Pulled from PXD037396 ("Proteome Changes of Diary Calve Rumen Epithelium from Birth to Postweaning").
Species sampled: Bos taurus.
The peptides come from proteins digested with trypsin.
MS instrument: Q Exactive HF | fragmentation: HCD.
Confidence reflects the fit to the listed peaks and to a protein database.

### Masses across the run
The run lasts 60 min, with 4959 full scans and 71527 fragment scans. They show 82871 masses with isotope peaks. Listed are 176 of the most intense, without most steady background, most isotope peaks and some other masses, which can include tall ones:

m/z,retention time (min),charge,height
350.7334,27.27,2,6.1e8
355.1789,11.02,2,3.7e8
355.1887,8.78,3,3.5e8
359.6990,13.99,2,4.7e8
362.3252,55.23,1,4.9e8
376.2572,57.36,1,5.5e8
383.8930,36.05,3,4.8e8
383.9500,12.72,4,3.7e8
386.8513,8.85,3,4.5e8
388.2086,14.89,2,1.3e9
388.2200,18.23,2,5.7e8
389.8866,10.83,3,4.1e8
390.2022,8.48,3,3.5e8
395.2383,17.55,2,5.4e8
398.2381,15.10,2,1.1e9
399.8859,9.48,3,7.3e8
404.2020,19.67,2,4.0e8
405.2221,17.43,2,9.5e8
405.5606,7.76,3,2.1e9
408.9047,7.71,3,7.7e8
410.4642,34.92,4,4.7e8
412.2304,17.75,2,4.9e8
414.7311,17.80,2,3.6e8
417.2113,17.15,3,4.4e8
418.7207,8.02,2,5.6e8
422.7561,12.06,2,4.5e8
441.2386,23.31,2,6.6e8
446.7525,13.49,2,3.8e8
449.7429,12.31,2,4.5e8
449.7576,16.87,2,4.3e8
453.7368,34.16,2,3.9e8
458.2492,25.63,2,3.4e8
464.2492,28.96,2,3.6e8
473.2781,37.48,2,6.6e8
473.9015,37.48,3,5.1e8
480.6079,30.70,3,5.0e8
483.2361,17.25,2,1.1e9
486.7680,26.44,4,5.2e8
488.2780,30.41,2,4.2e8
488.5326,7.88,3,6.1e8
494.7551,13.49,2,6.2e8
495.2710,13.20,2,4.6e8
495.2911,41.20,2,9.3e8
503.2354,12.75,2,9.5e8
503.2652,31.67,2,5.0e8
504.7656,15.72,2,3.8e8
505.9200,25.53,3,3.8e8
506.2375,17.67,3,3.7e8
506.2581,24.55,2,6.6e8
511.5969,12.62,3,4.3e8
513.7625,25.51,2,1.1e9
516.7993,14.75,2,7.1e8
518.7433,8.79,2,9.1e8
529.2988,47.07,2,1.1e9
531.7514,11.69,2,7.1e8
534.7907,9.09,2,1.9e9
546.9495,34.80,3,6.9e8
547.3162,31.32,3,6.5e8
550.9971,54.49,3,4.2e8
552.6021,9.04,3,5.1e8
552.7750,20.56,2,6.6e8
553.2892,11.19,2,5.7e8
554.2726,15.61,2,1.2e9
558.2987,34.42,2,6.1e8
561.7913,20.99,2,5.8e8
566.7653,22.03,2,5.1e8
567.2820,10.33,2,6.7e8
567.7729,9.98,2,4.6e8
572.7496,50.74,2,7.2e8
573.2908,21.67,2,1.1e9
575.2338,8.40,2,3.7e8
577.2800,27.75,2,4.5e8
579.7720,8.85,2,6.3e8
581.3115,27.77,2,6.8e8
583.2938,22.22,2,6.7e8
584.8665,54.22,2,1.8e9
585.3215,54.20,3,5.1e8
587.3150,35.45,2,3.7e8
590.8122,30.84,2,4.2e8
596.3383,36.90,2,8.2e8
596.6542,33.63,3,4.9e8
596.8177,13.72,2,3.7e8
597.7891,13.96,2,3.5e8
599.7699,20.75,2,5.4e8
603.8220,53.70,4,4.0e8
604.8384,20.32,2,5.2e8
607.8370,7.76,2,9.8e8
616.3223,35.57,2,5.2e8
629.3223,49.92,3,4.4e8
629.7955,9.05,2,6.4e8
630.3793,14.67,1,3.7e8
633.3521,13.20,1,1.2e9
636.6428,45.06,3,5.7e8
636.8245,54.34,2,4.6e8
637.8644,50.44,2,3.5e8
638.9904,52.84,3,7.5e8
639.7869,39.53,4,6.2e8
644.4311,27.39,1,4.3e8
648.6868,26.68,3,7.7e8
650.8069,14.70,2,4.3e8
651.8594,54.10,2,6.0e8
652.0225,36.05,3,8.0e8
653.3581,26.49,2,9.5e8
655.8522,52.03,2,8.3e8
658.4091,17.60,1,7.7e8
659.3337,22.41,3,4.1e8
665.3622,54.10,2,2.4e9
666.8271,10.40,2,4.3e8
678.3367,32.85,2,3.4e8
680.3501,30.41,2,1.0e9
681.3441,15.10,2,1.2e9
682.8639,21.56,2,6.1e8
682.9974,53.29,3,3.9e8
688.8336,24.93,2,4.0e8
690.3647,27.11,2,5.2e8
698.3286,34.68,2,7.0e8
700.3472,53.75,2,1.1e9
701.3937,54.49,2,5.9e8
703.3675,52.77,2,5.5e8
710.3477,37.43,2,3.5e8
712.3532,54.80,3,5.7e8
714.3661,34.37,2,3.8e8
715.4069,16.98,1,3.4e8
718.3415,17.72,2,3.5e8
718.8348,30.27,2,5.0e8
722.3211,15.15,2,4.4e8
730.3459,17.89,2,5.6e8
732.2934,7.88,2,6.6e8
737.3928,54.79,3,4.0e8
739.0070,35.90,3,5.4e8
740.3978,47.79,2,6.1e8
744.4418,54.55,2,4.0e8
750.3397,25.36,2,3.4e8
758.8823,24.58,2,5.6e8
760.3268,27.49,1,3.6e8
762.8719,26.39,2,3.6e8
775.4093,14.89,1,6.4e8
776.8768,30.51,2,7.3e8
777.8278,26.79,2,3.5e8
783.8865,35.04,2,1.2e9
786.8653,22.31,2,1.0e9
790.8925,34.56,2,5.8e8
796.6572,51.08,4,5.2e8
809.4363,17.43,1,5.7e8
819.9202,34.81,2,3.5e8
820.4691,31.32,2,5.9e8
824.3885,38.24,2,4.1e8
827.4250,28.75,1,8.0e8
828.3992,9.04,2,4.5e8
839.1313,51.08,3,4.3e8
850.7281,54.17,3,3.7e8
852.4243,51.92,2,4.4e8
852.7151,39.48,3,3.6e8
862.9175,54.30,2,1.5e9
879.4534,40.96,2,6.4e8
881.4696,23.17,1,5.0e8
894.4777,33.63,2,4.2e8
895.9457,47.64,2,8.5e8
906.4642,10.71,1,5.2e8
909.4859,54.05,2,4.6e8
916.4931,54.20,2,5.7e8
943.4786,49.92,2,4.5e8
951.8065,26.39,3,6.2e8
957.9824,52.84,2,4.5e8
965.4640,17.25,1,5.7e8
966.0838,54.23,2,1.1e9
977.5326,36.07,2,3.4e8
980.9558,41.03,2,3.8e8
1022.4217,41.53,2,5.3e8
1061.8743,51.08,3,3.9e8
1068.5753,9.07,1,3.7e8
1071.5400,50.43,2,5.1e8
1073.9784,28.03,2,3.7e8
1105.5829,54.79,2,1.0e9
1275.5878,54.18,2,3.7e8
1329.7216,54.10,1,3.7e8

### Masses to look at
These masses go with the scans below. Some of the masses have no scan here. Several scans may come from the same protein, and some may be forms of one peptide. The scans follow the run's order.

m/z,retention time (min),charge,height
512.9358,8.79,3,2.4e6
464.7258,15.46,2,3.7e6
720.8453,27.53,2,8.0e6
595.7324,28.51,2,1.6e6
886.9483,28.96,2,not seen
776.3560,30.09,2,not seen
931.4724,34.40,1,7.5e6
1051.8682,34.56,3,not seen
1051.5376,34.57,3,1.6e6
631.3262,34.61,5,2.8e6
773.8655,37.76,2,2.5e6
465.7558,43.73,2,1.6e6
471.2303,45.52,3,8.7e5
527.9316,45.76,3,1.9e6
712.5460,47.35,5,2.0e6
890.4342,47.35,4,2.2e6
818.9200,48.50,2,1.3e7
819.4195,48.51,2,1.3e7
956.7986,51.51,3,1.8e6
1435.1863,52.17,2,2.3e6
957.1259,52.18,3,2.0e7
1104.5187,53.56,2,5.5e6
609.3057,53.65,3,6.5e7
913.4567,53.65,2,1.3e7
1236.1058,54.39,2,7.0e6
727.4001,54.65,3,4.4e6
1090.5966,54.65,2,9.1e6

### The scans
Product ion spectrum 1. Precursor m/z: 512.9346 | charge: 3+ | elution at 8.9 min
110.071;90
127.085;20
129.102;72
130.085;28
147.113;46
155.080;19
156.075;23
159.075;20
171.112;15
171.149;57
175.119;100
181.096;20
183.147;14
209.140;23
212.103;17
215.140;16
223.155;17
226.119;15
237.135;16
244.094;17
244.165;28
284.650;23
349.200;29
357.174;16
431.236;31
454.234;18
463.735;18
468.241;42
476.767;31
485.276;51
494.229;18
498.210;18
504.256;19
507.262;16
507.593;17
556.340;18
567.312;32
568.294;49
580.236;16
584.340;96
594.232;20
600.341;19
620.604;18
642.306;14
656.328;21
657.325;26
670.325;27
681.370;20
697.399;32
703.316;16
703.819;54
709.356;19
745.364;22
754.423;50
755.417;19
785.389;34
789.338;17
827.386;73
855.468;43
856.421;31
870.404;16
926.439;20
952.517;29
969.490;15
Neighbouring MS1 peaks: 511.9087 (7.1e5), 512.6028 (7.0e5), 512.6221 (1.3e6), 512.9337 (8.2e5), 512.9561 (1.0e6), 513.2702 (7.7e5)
Peak labels: [(175.119, "y1"), (431.236, "y3"), (568.294, "y4"), (284.650, "y4^2+"), (681.370, "y5"), (656.328, "b5"), (785.389, "b6"), (856.421, "b7"), (969.490, "b8"), (127.085, "b2-NH3^2+"), (507.262, "p-NH3^3+"), (110.071, "H immonium"), (507.593, "p-NH3^3+ M+1")]
Match: LREEQEALHQQR (high)
Source protein: Golgi integral membrane protein 4 (GOLIM4, E1BAB5)
Apparently also in the isolation window: KIENVPTGPNNKPK, 3+, precursor 512.62. Ions: y1 147.113, y2 244.165, b5 584.340, y5 600.341, y6 697.399, y7 754.423, y8 855.468, y9 952.517

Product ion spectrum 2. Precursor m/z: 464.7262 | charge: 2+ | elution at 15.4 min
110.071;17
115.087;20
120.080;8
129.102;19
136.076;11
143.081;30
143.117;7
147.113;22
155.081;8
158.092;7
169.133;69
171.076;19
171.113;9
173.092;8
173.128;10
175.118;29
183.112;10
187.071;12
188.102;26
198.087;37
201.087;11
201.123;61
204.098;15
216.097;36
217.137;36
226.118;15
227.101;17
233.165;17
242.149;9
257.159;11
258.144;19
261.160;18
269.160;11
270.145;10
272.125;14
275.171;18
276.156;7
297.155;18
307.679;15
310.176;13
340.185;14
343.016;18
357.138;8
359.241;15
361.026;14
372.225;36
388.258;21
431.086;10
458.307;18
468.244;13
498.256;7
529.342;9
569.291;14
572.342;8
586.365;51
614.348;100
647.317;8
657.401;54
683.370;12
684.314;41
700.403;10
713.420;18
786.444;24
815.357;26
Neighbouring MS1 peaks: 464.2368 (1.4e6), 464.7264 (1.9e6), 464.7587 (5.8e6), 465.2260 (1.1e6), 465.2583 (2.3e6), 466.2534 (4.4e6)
Peak labels: [(147.113, "y1"), (310.176, "y2"), (498.256, "y4"), (569.291, "y5"), (684.314, "y6"), (815.357, "y7"), (129.102, "y1-H2O"), (217.137, "a2"), (136.076, "Y immonium")]
Match: LMDASTYK (fairly high)
Source protein: Phosphomevalonate kinase (PMVK, Q2KIU2)

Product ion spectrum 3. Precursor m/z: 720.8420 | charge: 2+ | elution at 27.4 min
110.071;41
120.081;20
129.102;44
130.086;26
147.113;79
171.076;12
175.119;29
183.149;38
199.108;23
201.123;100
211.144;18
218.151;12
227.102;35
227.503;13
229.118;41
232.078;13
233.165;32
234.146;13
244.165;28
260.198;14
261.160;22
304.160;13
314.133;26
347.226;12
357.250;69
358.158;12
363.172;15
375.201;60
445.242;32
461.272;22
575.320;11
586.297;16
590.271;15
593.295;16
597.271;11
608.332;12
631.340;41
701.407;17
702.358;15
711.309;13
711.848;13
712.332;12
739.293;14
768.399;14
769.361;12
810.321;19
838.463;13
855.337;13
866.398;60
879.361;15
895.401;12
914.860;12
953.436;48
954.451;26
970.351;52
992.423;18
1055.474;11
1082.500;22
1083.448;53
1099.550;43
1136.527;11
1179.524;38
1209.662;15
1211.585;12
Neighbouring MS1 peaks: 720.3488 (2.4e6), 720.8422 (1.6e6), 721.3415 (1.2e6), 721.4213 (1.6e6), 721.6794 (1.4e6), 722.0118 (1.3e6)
Peak labels: none
Match: unassigned

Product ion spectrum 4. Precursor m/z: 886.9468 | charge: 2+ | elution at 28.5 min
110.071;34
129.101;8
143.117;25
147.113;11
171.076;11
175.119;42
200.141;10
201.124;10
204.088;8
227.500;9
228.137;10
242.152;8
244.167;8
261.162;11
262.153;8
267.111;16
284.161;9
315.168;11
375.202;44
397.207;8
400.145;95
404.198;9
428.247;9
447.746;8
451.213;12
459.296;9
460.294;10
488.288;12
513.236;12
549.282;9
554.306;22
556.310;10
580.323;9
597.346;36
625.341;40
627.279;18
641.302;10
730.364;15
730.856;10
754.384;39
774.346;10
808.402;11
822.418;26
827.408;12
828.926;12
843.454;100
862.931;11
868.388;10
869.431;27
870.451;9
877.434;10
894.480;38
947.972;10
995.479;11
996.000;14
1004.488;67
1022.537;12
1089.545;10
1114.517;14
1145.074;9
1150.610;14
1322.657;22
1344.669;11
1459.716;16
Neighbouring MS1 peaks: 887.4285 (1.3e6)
Peak labels: none
Match: unknown

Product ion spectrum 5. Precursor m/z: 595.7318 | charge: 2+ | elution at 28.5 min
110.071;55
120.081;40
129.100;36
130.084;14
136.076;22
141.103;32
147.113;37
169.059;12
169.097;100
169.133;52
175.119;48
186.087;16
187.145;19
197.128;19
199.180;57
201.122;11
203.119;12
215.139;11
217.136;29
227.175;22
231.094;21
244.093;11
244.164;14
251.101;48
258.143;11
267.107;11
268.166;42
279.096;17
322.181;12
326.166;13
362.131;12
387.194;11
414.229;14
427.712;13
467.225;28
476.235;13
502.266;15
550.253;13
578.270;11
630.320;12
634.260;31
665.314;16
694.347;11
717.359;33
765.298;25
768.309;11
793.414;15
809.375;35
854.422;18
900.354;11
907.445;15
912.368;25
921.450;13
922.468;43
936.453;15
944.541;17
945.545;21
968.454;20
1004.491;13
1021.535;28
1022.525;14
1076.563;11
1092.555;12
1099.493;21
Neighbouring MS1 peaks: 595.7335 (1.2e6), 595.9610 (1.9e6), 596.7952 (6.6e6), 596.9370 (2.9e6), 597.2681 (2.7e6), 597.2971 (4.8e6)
Peak labels: [(175.119, "y1"), (387.194, "y3"), (634.260, "y5"), (765.298, "y6"), (912.368, "y7"), (279.096, "b2"), (251.101, "a2"), (120.081, "F immonium"), (136.076, "Y immonium")]
Match: DYFMSC(+57.02)PN(+0.98)R (medium)
Source protein: Hemopexin (HPX, Q3SZV7), if the peptide is right

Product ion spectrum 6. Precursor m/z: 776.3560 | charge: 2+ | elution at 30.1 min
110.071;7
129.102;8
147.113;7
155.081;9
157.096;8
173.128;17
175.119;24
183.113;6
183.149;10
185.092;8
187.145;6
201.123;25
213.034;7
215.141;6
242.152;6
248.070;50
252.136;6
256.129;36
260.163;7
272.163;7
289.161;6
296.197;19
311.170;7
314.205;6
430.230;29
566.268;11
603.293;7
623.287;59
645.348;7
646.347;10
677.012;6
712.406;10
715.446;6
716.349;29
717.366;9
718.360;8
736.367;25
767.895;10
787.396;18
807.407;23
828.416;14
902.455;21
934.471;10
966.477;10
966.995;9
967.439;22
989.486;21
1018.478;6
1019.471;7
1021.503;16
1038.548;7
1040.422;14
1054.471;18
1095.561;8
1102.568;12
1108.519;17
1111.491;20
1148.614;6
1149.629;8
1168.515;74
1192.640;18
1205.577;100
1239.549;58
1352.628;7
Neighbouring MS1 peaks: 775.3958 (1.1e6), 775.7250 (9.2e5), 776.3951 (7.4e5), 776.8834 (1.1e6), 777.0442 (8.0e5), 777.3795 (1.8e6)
Peak labels: [(175.119, "y1"), (716.349, "y6"), (787.396, "y7"), (934.471, "y8"), (1021.503, "y9"), (1108.519, "y10"), (1205.577, "y11"), (603.293, "y11^2+"), (248.070, "b2")]
Match: SC(+57.02)VPSSFAPEESVR (high)
Source protein: Family with sequence similarity 83 member B (FAM83B, A0AAA9SGK1)
Apparently also in the isolation window: ISIAGGSC(+57.02)AIGGGYGGR, 2+, precursor 776.88. Ions: b2 201.123, y3 289.161, b3 314.205, y6 566.268, y7 623.287, y9 807.407, y10 967.439, y11 1054.471, y12 1111.491, y13 1168.515, y14 1239.549, y15 1352.628

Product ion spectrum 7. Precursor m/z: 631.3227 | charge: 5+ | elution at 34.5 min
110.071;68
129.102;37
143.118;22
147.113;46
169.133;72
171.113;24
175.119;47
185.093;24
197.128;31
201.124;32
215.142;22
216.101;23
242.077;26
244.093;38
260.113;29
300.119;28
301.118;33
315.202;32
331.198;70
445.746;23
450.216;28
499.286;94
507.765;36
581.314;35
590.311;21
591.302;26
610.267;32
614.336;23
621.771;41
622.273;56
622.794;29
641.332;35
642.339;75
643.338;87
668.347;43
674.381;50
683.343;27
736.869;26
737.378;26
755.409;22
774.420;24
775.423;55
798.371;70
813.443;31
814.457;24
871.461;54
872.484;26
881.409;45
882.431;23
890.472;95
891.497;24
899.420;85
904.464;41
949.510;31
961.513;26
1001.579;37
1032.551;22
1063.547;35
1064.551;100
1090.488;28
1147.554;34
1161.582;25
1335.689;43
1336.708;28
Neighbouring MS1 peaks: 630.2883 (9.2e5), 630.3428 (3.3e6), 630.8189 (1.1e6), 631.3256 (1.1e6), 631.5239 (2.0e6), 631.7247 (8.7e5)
Peak labels: [(147.113, "y1"), (315.202, "y3"), (499.286, "y5"), (949.510, "y9"), (1335.689, "y13"), (668.347, "y13^2+"), (736.869, "y14^2+"), (871.461, "y17^2+"), (581.314, "y17^3+"), (614.336, "y18^3+"), (683.343, "b6"), (798.371, "b7"), (899.420, "b8"), (450.216, "b8^2+"), (129.102, "y1-H2O"), (201.124, "y2-NH3"), (1032.551, "y10-H2O"), (881.409, "b8-H2O"), (110.071, "H immonium")]
Match: RPSLNDDTLNEGVGLVHPSTTAEHIPSPAK (fairly high)
Source protein: Hydroxymethylglutaryl-CoA synthase (HMGCS1, F6RJG0)

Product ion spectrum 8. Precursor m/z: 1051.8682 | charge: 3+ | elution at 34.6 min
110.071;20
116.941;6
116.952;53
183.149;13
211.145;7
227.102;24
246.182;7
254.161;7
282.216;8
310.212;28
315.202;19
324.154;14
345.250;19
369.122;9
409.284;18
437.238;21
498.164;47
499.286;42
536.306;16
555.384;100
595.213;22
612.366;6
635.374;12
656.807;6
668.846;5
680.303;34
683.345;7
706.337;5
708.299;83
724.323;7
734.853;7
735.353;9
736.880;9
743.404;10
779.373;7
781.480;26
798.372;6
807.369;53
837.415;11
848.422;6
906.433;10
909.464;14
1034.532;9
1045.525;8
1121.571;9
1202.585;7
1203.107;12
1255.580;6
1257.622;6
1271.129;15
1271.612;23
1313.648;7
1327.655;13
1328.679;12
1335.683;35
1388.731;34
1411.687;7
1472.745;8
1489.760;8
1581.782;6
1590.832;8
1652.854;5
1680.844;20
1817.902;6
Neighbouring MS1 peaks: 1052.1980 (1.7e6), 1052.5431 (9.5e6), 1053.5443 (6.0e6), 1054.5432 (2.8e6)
Peak labels: [(315.202, "y3"), (499.286, "y5"), (612.366, "y6"), (1335.683, "y13"), (1472.745, "y14"), (736.880, "y14^2+"), (254.161, "b2"), (683.345, "b6"), (798.372, "b7"), (1255.580, "b11"), (656.807, "b12^2+"), (1411.687, "b13"), (706.337, "b13^2+"), (734.853, "b14^2+"), (1581.782, "b15"), (1680.844, "b16"), (1817.902, "b17"), (909.464, "b17^2+"), (1202.585, "b23^2+"), (1271.129, "b24^2+"), (1327.655, "b25^2+"), (1489.760, "y29-H2O^2+"), (1652.854, "a16"), (1045.525, "p-H2O^3+"), (110.071, "H immonium"), (735.353, "b14^2+ M+1")]
Match: RPSLNDDTLNEGVGLVHPSTTAEHIPSPAK with an M+1 precursor (fairly high)
Source protein: Hydroxymethylglutaryl-CoA synthase (HMGCS1, F6RJG0)

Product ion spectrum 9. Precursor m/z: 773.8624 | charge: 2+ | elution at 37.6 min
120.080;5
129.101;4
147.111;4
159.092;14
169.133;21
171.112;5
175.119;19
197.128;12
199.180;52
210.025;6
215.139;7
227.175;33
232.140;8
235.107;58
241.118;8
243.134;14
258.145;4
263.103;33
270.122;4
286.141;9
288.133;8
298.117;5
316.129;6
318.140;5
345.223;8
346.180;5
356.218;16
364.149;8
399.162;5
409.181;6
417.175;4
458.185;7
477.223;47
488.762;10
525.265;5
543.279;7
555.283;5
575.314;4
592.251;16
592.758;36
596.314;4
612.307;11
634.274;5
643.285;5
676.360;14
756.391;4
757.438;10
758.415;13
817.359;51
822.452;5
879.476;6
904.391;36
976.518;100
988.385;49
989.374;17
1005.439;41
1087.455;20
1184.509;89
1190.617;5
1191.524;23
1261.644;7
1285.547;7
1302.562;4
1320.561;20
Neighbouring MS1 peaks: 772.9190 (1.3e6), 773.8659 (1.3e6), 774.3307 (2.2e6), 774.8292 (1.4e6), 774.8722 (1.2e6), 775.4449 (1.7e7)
Peak labels: [(175.119, "y1"), (346.180, "y3"), (477.223, "y4"), (592.251, "y5"), (817.359, "y7"), (409.181, "y7^2+"), (904.391, "y8"), (1005.439, "y9"), (1191.524, "y10"), (1320.561, "y11"), (227.175, "b2"), (356.218, "b3"), (1302.562, "y11-H2O"), (199.180, "a2"), (215.139, "internal IE-CO"), (243.134, "internal IE"), (270.122, "internal WT-H2O"), (286.141, "internal TSP"), (288.133, "internal WT"), (298.117, "internal EW-H2O"), (316.129, "internal EW"), (399.162, "internal EWT-H2O"), (417.175, "internal EWT"), (159.092, "W immonium")]
Match: LIEWTSPQN(+0.98)MGNR (high)
Source protein: LOC511106 protein (LOC511106, A8E4Q3)

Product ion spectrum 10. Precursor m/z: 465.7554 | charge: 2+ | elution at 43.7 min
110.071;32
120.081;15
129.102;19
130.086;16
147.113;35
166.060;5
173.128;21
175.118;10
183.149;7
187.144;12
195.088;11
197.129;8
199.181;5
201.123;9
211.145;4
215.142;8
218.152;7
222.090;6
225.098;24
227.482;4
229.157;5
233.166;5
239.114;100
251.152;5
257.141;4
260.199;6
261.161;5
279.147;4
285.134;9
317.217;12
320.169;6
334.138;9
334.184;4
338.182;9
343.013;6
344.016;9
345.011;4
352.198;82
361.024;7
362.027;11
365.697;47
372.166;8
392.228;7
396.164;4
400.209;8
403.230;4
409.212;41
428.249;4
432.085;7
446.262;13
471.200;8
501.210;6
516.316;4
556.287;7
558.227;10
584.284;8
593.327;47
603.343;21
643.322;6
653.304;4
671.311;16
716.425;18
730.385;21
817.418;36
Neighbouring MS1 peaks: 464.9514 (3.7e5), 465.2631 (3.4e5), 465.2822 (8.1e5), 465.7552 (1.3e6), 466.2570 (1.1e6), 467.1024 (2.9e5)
Peak labels: [(147.113, "y1"), (260.199, "y2"), (446.262, "y4"), (285.134, "b2"), (372.166, "b3"), (671.311, "b6"), (129.102, "y1-H2O"), (130.086, "y1-NH3"), (428.249, "y4-H2O"), (653.304, "b6-H2O"), (257.141, "a2"), (643.322, "a6"), (110.071, "H immonium"), (120.081, "F immonium")]
Match: HFSLGELK (fairly high)
Source protein: DNA repair and recombination protein RAD54-like (RAD54L, A0AAA9SNV1)

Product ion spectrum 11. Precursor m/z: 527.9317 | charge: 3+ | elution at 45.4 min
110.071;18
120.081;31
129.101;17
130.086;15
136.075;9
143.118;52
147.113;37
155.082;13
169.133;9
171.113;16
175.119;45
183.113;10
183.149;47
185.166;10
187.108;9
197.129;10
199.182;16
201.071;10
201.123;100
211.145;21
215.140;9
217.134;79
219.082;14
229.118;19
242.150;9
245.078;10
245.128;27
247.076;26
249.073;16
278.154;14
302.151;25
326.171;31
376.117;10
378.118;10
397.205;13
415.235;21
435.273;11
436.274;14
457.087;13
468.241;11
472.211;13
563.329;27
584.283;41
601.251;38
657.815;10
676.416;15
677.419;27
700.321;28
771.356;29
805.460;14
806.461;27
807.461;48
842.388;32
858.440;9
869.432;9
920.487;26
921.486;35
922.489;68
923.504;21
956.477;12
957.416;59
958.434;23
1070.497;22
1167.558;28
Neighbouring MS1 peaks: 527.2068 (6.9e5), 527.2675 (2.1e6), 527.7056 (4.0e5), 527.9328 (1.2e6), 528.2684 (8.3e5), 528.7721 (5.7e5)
Peak labels: [(175.119, "y1"), (472.211, "y3"), (601.251, "y4"), (700.321, "y5"), (771.356, "y6"), (842.388, "y7"), (957.416, "y8"), (1070.497, "y9"), (1167.558, "y10"), (584.283, "y10^2+"), (657.815, "y11^2+"), (171.113, "b2"), (415.235, "b4"), (143.118, "a2"), (242.150, "internal AAV"), (326.171, "internal PLD"), (397.205, "internal PLDA"), (110.071, "H immonium"), (120.081, "F immonium")]
Match: GIPFPLDAAVEC(+57.02)HR (high)
Source protein: Hemopexin (HPX, Q3SZV7)

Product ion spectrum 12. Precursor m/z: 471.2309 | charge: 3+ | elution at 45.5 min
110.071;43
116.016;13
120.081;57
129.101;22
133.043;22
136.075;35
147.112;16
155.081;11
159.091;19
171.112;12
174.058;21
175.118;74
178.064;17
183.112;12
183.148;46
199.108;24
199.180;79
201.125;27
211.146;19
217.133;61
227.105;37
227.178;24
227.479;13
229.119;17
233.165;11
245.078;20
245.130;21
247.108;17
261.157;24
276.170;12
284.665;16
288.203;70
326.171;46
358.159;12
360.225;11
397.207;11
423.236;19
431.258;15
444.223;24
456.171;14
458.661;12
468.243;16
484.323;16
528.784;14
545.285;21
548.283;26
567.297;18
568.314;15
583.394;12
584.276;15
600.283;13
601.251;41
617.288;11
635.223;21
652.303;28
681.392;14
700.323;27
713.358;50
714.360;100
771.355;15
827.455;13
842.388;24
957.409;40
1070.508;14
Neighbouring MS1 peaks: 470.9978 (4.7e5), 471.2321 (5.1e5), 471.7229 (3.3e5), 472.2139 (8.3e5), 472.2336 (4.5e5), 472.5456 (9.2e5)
Relative to scan 11, the neutral mass is about 170.10 Da lighter. The peaks in common include that scan's y1, y4, y5, y6, y7, y8, y9 and y10^2+. Moved by the same mass: that scan's b4 to 245.130 (b2 here).
Peak labels: [(175.118, "y1"), (601.251, "y4"), (700.323, "y5"), (771.355, "y6"), (842.388, "y7"), (957.409, "y8"), (1070.508, "y9"), (584.276, "y10^2+"), (245.130, "b2"), (217.133, "a2"), (326.171, "internal PLD"), (397.207, "internal PLDA"), (468.243, "internal PLDAA"), (110.071, "H immonium"), (120.081, "F immonium"), (133.043, "C(cam) immonium")]
Match: PFPLDAAVEC(+57.02)HR (high)
Source protein: Hemopexin (HPX, Q3SZV7)

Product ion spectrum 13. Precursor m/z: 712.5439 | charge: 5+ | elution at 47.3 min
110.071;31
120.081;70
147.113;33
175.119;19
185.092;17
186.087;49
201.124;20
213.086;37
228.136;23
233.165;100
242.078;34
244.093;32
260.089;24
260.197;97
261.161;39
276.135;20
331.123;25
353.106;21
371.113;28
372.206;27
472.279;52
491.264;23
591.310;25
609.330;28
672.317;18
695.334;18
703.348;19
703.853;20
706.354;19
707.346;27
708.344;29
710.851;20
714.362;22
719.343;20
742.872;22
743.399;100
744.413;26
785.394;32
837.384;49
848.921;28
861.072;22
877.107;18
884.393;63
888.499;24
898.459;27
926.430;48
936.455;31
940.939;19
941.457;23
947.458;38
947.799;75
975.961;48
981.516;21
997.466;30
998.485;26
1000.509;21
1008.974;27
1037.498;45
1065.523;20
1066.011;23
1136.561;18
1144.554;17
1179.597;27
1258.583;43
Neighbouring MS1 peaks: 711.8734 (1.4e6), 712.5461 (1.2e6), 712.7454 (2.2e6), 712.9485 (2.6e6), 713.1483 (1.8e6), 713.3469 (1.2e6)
Peak labels: [(147.113, "y1"), (260.197, "y2"), (472.279, "y4"), (609.330, "y5"), (884.393, "y7"), (997.466, "y8"), (1144.554, "y9"), (1258.583, "y10"), (1008.974, "y17^2+"), (1065.523, "y18^2+"), (947.458, "y25^3+"), (261.161, "b2"), (719.343, "b7"), (1066.011, "b20^2+"), (706.354, "y6-H2O"), (707.346, "y6-NH3"), (233.165, "a2"), (242.078, "internal DSG-H2O"), (260.089, "internal DSG"), (331.123, "internal QDS"), (110.071, "H immonium"), (120.081, "F immonium"), (947.799, "y25^3+ M+1")]
Match: LFQDSGAPDGTLNIIHGQHEAVNFIC(+57.02)DHPDIK (fairly high)
Source protein: Methylmalonate-semialdehyde/malonate-semialdehyde dehydrogenase [acylating], mitochondrial (ALDH6A1, Q07536)

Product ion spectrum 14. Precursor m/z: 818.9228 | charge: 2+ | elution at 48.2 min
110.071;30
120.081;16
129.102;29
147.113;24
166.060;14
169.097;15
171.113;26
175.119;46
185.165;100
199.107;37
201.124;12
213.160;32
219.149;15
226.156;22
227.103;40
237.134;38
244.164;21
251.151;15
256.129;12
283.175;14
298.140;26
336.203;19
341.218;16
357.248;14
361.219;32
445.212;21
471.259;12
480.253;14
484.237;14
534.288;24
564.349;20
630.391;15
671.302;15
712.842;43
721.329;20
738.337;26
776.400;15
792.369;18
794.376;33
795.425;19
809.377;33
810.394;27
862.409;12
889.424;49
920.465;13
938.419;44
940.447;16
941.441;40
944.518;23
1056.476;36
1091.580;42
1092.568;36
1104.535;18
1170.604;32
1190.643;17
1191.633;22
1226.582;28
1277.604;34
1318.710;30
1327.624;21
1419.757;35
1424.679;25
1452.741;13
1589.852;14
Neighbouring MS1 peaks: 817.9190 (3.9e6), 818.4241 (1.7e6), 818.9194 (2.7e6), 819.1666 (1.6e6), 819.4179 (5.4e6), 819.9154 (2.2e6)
Peak labels: [(175.119, "y1"), (480.253, "y4"), (794.376, "y7"), (941.441, "y8"), (1056.476, "y9"), (1226.582, "y11"), (1327.624, "y12"), (1424.679, "y13"), (712.842, "y13^2+"), (213.160, "b2"), (185.165, "a2"), (810.394, "p-NH3^2+"), (256.129, "internal PTG"), (484.237, "internal PTGLD"), (120.081, "F immonium")]
Match: LVPTGLDFGQEGFTR (high)
Source protein: Nucleolar protein 1 (NOP2, F1N3G2)

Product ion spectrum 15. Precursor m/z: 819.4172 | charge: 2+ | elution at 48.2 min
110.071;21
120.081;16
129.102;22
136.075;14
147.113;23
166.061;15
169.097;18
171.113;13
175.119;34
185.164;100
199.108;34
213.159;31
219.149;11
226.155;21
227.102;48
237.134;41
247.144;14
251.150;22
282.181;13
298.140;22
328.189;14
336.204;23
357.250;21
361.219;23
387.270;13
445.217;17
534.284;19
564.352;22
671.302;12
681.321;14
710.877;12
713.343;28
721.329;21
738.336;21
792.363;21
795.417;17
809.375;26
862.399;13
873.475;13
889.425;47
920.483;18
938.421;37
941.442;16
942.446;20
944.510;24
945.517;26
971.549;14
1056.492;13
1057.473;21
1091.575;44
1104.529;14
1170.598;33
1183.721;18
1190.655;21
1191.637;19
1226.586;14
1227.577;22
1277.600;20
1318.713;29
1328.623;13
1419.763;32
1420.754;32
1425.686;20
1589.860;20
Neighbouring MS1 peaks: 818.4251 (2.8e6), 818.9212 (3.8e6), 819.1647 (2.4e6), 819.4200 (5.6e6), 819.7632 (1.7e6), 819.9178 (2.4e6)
Compared with scan 14, this peptide measures about 0.99 Da heavier. Shared peaks include that scan's b2 and y1. Moved by the same mass: that scan's y8 to 942.446, y9 to 1057.473, y11 to 1227.577, y12 to 1328.623, y13 to 1425.686.
Peak labels: [(175.119, "y1"), (738.336, "y6"), (942.446, "y8"), (1057.473, "y9"), (1227.577, "y11"), (1328.623, "y12"), (1425.686, "y13"), (713.343, "y13^2+"), (213.159, "b2"), (721.329, "y6-NH3"), (185.164, "a2"), (120.081, "F immonium")]
Match: LVPTGLDFGQ(+0.98)EGFTR (fairly high)
Source protein: Nucleolar protein 1 (NOP2, F1N3G2)

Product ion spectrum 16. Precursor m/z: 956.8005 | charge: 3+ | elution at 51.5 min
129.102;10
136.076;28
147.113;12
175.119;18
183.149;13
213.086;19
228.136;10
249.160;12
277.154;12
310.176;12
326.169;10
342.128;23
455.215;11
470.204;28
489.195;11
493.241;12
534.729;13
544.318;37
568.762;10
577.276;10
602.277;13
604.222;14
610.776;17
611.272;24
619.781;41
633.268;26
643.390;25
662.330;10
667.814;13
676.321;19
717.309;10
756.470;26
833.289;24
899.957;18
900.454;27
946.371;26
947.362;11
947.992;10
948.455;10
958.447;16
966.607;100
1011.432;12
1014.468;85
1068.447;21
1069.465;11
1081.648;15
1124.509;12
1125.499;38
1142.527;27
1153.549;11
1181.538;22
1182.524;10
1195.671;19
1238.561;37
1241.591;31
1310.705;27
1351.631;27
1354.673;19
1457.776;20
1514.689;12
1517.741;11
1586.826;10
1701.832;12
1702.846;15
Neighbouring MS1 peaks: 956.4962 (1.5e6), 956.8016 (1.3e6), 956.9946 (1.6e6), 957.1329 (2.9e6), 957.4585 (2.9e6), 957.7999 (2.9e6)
Peak labels: [(147.113, "y1"), (310.176, "y2"), (470.204, "y3"), (633.268, "y4"), (1014.468, "y8"), (1142.527, "y9"), (1241.591, "y10"), (1354.673, "y11"), (1517.741, "y12"), (1011.432, "b10"), (1068.447, "b11"), (534.729, "b11^2+"), (1181.538, "b12"), (1238.561, "b13"), (619.781, "b13^2+"), (1351.631, "b14"), (676.321, "b14^2+"), (1514.689, "b15"), (129.102, "y1-H2O"), (1125.499, "y9-NH3"), (610.776, "b13-H2O^2+"), (611.272, "b13-NH3^2+"), (667.814, "b14-NH3^2+"), (249.160, "internal LY-CO"), (277.154, "internal LY"), (136.076, "Y immonium")]
Match: SLGPHSC(+57.02)SANGLGLYLVQGPNLYC(+57.02)YK (high)
Source protein: Hemopexin (HPX, Q3SZV7)

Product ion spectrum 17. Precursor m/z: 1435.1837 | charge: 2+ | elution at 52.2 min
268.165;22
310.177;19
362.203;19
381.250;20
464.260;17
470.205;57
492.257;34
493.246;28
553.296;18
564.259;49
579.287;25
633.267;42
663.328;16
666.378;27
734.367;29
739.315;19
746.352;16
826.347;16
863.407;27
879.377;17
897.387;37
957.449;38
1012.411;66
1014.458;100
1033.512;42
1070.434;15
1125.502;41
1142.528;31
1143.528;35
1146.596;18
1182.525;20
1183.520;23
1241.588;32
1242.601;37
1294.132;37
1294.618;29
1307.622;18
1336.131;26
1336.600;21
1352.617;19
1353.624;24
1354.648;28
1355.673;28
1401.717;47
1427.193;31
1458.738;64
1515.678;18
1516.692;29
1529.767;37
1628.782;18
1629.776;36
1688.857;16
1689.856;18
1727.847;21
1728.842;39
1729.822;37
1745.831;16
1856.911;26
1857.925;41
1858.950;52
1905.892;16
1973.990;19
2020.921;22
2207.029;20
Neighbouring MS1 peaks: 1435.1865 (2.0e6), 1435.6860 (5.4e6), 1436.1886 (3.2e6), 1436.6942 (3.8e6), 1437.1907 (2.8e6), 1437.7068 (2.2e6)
Relative to scan 16, the neutral mass is about 0.97 Da heavier. The peaks in common include that scan's y2, y3, y4, y8, y9 and y10. Moved by the same mass: that scan's b10 to 1012.411, b12 to 1182.525, b14 to 1352.617, b15 to 1515.678.
Peak labels: [(310.177, "y2"), (470.205, "y3"), (633.267, "y4"), (746.352, "y5"), (957.449, "y7"), (1014.458, "y8"), (1142.528, "y9"), (1241.588, "y10"), (1857.925, "y16"), (492.257, "b5"), (579.287, "b6"), (739.315, "b7"), (826.347, "b8"), (897.387, "b9"), (1012.411, "b10"), (1182.525, "b12"), (1352.617, "b14"), (1515.678, "b15"), (1628.782, "b16"), (1727.847, "b17"), (1125.502, "y9-NH3"), (879.377, "b9-H2O"), (1353.624, "b25-NH3^2+"), (464.260, "a5"), (268.165, "internal LGP"), (1143.528, "y9 M+1"), (1183.520, "b12 M+1"), (1242.601, "y10 M+1"), (1516.692, "b15 M+1"), (1728.842, "b17 M+1")]
Match: SLGPHSC(+57.02)SAN(+0.98)GLGLYLVQGPNLYC(+57.02)YK (high)
Source protein: Hemopexin (HPX, Q3SZV7)

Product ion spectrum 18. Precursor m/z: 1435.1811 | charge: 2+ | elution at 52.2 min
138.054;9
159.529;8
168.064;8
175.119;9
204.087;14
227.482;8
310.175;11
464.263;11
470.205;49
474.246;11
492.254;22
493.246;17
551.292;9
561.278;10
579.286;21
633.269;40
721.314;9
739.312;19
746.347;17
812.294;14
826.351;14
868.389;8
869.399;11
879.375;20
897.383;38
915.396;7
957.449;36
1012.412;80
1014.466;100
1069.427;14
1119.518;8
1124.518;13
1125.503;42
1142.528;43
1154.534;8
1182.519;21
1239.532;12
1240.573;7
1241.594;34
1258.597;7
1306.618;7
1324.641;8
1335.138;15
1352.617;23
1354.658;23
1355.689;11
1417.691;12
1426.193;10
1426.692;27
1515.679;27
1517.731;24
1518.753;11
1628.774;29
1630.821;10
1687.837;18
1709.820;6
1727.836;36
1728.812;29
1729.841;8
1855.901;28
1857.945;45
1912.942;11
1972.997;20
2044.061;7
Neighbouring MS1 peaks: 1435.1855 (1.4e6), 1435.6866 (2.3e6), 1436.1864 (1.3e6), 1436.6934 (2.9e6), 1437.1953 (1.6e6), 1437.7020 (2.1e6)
The same precursor as scan 17 and at about the same time. Shared peaks include that scan's y3, y4, y5, y7, y8, y9, y10 and y16.
Peak labels: [(310.175, "y2"), (470.205, "y3"), (633.269, "y4"), (746.347, "y5"), (957.449, "y7"), (1014.466, "y8"), (1142.528, "y9"), (1241.594, "y10"), (1354.658, "y11"), (1517.731, "y12"), (1630.821, "y13"), (1687.837, "y14"), (1857.945, "y16"), (1972.997, "y17"), (1306.618, "y23^2+"), (1335.138, "y24^2+"), (492.254, "b5"), (579.286, "b6"), (739.312, "b7"), (826.351, "b8"), (897.383, "b9"), (1012.412, "b10"), (1069.427, "b11"), (1182.519, "b12"), (1239.532, "b13"), (1352.617, "b14"), (1515.679, "b15"), (1628.774, "b16"), (1727.836, "b17"), (1855.901, "b18"), (1912.942, "b19"), (1125.503, "y9-NH3"), (474.246, "b5-H2O"), (561.278, "b6-H2O"), (721.314, "b7-H2O"), (879.375, "b9-H2O"), (1709.820, "b17-H2O"), (464.263, "a5"), (551.292, "a6"), (1426.193, "p-H2O^2+"), (1426.692, "p-NH3^2+")]
Match: SLGPHSC(+57.02)SAN(+0.98)GLGLYLVQGPNLYC(+57.02)YK (high)
Source protein: Hemopexin (HPX, Q3SZV7)

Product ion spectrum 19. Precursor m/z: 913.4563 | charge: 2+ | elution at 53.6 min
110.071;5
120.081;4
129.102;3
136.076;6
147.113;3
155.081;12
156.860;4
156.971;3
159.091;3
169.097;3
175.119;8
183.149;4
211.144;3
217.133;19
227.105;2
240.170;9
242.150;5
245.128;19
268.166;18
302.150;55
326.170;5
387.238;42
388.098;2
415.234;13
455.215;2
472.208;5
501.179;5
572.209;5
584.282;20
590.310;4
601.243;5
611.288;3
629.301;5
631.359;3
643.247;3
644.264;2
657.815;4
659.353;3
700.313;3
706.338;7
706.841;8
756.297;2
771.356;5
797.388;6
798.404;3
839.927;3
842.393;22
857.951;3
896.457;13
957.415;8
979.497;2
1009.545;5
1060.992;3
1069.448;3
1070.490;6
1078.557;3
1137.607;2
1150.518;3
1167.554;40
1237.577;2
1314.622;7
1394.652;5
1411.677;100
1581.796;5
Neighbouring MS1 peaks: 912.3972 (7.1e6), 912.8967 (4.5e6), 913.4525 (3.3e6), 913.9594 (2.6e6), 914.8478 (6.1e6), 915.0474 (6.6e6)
Against scan 11, the neutral mass is about 244.12 Da heavier. The peaks in common include scan 11's y3, y5, y6, y7, y8, y10, y10^2+ and y11^2+. Moved by the same mass: that scan's b2 to 415.234 (b4 here), b4 to 659.353 (b6 here), y9 to 1314.622 (y11 here).
Peak labels: [(175.119, "y1"), (472.208, "y3"), (700.313, "y5"), (771.356, "y6"), (842.393, "y7"), (957.415, "y8"), (1167.554, "y10"), (584.282, "y10^2+"), (1314.622, "y11"), (657.815, "y11^2+"), (1411.677, "y12"), (706.338, "y12^2+"), (1581.796, "y14"), (839.927, "y15^2+"), (245.128, "b2"), (302.150, "b3"), (415.234, "b4"), (659.353, "b6"), (1150.518, "y10-NH3"), (1394.652, "y12-NH3"), (217.133, "a2"), (387.238, "a4"), (631.359, "a6"), (155.081, "internal PG"), (183.149, "internal IP-CO"), (211.144, "internal IP"), (242.150, "internal AAV"), (268.166, "internal PGI"), (326.170, "internal PLD"), (110.071, "H immonium"), (120.081, "F immonium"), (706.841, "y12^2+ M+1")]
Match: FPGIPFPLDAAVEC(+57.02)HR (high)
Source protein: Hemopexin (HPX, Q3SZV7)

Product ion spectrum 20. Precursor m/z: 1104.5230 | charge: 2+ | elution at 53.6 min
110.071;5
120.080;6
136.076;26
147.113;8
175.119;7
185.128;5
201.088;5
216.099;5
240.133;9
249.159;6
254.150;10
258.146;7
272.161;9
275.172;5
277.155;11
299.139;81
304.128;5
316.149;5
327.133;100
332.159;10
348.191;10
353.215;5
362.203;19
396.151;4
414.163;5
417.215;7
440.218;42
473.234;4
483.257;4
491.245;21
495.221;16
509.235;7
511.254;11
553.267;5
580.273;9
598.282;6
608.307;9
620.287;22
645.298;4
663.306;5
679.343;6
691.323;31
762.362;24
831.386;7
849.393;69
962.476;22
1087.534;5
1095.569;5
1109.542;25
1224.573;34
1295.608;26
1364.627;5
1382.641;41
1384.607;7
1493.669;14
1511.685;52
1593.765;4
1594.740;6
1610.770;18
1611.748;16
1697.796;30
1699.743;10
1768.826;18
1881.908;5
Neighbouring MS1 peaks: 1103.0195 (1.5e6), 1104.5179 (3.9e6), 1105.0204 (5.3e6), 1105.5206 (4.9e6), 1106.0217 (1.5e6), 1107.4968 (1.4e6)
Peak labels: [(147.113, "y1"), (275.172, "y2"), (362.203, "y3"), (491.245, "y4"), (620.287, "y5"), (691.323, "y6"), (762.362, "y7"), (849.393, "y8"), (962.476, "y9"), (1109.542, "y10"), (1224.573, "y11"), (1295.608, "y12"), (1382.641, "y13"), (1511.685, "y14"), (1697.796, "y16"), (1768.826, "y17"), (1881.908, "y18"), (327.133, "b2"), (440.218, "b3"), (511.254, "b4"), (598.282, "b5"), (258.146, "y2-NH3"), (473.234, "y4-H2O"), (831.386, "y8-H2O"), (1364.627, "y13-H2O"), (1493.669, "y14-H2O"), (580.273, "b5-H2O"), (679.343, "b6-H2O"), (299.139, "a2"), (483.257, "a4"), (185.128, "internal LA"), (201.088, "internal AE"), (216.099, "internal SQ"), (249.159, "internal YL-CO"), (254.150, "internal LAS-H2O"), (272.161, "internal LAS"), (277.155, "internal YL"), (316.149, "internal SVE"), (348.191, "internal YLA"), (120.080, "F immonium"), (136.076, "Y immonium")]
Match: YYLASVESADFISAAEESQK (high)
Source protein: LOC511106 protein (LOC511106, A8E4Q3)

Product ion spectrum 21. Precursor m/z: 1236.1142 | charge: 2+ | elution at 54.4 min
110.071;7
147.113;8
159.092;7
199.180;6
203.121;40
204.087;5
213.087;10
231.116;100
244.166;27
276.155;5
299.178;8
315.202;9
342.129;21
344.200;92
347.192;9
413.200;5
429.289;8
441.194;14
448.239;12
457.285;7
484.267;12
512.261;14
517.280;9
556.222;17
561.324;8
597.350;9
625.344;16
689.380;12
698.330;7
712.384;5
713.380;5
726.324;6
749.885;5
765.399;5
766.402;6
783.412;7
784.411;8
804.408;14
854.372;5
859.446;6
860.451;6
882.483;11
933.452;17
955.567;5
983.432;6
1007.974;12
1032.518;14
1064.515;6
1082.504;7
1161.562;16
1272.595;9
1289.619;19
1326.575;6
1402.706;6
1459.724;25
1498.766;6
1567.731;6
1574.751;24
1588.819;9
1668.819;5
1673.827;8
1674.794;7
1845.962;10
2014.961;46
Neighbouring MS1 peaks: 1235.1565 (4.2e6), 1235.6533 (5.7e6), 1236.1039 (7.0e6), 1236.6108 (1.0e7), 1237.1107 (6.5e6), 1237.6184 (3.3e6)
Peak labels: [(147.113, "y1"), (276.155, "y2"), (347.192, "y3"), (448.239, "y4"), (561.324, "y5"), (689.380, "y6"), (804.408, "y7"), (933.452, "y8"), (1032.518, "y9"), (1161.562, "y10"), (1289.619, "y11"), (1402.706, "y12"), (1459.724, "y13"), (1574.751, "y14"), (1673.827, "y15"), (1007.974, "y18^2+"), (1064.515, "y19^2+"), (231.116, "b2"), (344.200, "b3"), (457.285, "b4"), (1272.595, "y11-NH3"), (203.121, "a2"), (429.289, "a4"), (213.087, "internal PD"), (342.129, "internal PDE"), (441.194, "internal PDEV"), (556.222, "internal PDEVD")]
Match: MVLLPDEVDGLQEVEDQLTAEK (high)
Source protein: LOC511106 protein (LOC511106, A8E4Q3)

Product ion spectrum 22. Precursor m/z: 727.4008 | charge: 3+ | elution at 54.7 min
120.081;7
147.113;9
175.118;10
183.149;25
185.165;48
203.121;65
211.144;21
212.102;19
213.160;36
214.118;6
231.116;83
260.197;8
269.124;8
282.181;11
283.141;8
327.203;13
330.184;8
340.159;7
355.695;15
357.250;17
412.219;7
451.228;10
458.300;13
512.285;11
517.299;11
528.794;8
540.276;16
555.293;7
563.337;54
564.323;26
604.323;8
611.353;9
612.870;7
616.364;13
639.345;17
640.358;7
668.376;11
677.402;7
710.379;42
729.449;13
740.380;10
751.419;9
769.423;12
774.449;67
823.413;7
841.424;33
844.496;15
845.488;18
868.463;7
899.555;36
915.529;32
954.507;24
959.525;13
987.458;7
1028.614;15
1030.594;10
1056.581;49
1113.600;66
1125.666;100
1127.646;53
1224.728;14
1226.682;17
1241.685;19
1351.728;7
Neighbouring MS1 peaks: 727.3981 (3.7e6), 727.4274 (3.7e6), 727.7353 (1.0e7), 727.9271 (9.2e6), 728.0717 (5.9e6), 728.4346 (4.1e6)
Peak labels: [(175.118, "y1"), (451.228, "y3"), (677.402, "y5"), (774.449, "y6"), (845.488, "y7"), (959.525, "y8"), (1056.581, "y9"), (528.794, "y9^2+"), (1113.600, "y10"), (1226.682, "y11"), (412.219, "b5"), (540.276, "b7"), (639.345, "b8"), (710.379, "b9"), (841.424, "b10"), (954.507, "b11"), (823.413, "b10-H2O"), (512.285, "a7"), (611.353, "a8"), (214.118, "internal GGV"), (269.124, "internal GPN"), (282.181, "internal APL"), (283.141, "internal PNA"), (327.203, "internal VGAV"), (340.159, "internal GPNA"), (120.081, "F immonium")]
Match: PTGGVGAVAMLIGPNAPLIFER (high)
Source protein: Hydroxymethylglutaryl-CoA synthase (HMGCS1, F6RJG0)

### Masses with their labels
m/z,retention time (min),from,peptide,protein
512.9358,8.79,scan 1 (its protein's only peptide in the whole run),LREEQEALHQQR,GOLIM4 (rests on one peptide)
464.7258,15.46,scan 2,LMDASTYK,PMVK
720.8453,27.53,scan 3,unassigned,-
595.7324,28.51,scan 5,DYFMSC(+57.02)PN(+0.98)R (uncertain),"HPX, if the peptide is right"
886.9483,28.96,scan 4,unassigned,-
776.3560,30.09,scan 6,SC(+57.02)VPSSFAPEESVR,FAM83B
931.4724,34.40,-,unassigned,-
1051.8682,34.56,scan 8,RPSLNDDTLNEGVGLVHPSTTAEHIPSPAK with an M+1 precursor,HMGCS1
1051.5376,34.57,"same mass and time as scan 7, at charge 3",RPSLNDDTLNEGVGLVHPSTTAEHIPSPAK,HMGCS1
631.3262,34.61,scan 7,RPSLNDDTLNEGVGLVHPSTTAEHIPSPAK,HMGCS1
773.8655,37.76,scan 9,LIEWTSPQN(+0.98)MGNR,LOC511106 protein (A8E4Q3)
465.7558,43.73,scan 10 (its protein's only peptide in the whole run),HFSLGELK,RAD54L (rests on one peptide)
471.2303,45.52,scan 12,PFPLDAAVEC(+57.02)HR,HPX
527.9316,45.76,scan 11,GIPFPLDAAVEC(+57.02)HR,HPX
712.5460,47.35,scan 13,LFQDSGAPDGTLNIIHGQHEAVNFIC(+57.02)DHPDIK,ALDH6A1
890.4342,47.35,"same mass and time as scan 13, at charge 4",LFQDSGAPDGTLNIIHGQHEAVNFIC(+57.02)DHPDIK,ALDH6A1
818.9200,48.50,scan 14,LVPTGLDFGQEGFTR,NOP2
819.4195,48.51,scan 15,LVPTGLDFGQ(+0.98)EGFTR,NOP2
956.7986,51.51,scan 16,SLGPHSC(+57.02)SANGLGLYLVQGPNLYC(+57.02)YK,HPX
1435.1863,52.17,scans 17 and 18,SLGPHSC(+57.02)SAN(+0.98)GLGLYLVQGPNLYC(+57.02)YK,HPX
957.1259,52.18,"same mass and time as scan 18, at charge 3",SLGPHSC(+57.02)SAN(+0.98)GLGLYLVQGPNLYC(+57.02)YK,HPX
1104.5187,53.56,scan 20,YYLASVESADFISAAEESQK,LOC511106 protein (A8E4Q3)
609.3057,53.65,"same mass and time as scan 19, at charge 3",FPGIPFPLDAAVEC(+57.02)HR,HPX
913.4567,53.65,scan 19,FPGIPFPLDAAVEC(+57.02)HR,HPX
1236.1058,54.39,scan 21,MVLLPDEVDGLQEVEDQLTAEK,LOC511106 protein (A8E4Q3)
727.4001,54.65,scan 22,PTGGVGAVAMLIGPNAPLIFER,HMGCS1
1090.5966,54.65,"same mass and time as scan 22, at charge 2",PTGGVGAVAMLIGPNAPLIFER,HMGCS1

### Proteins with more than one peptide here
- Scans 7, 8 and 22: 2 peptides of Hydroxymethylglutaryl-CoA synthase (HMGCS1, F6RJG0). These scans cover residues 221-242 and 520-549 of its 571 residues.
- Scans 9, 20 and 21: 3 peptides of LOC511106 protein (LOC511106, A8E4Q3). These scans cover residues 126-145 and 243-277 of its 389 residues.
- Scans 11, 12, 16, 17, 18 and 19: 4 peptides of Hemopexin (HPX, Q3SZV7). These scans cover residues 137-152 and 405-430 of its 459 residues. Scan 5 may belong here too.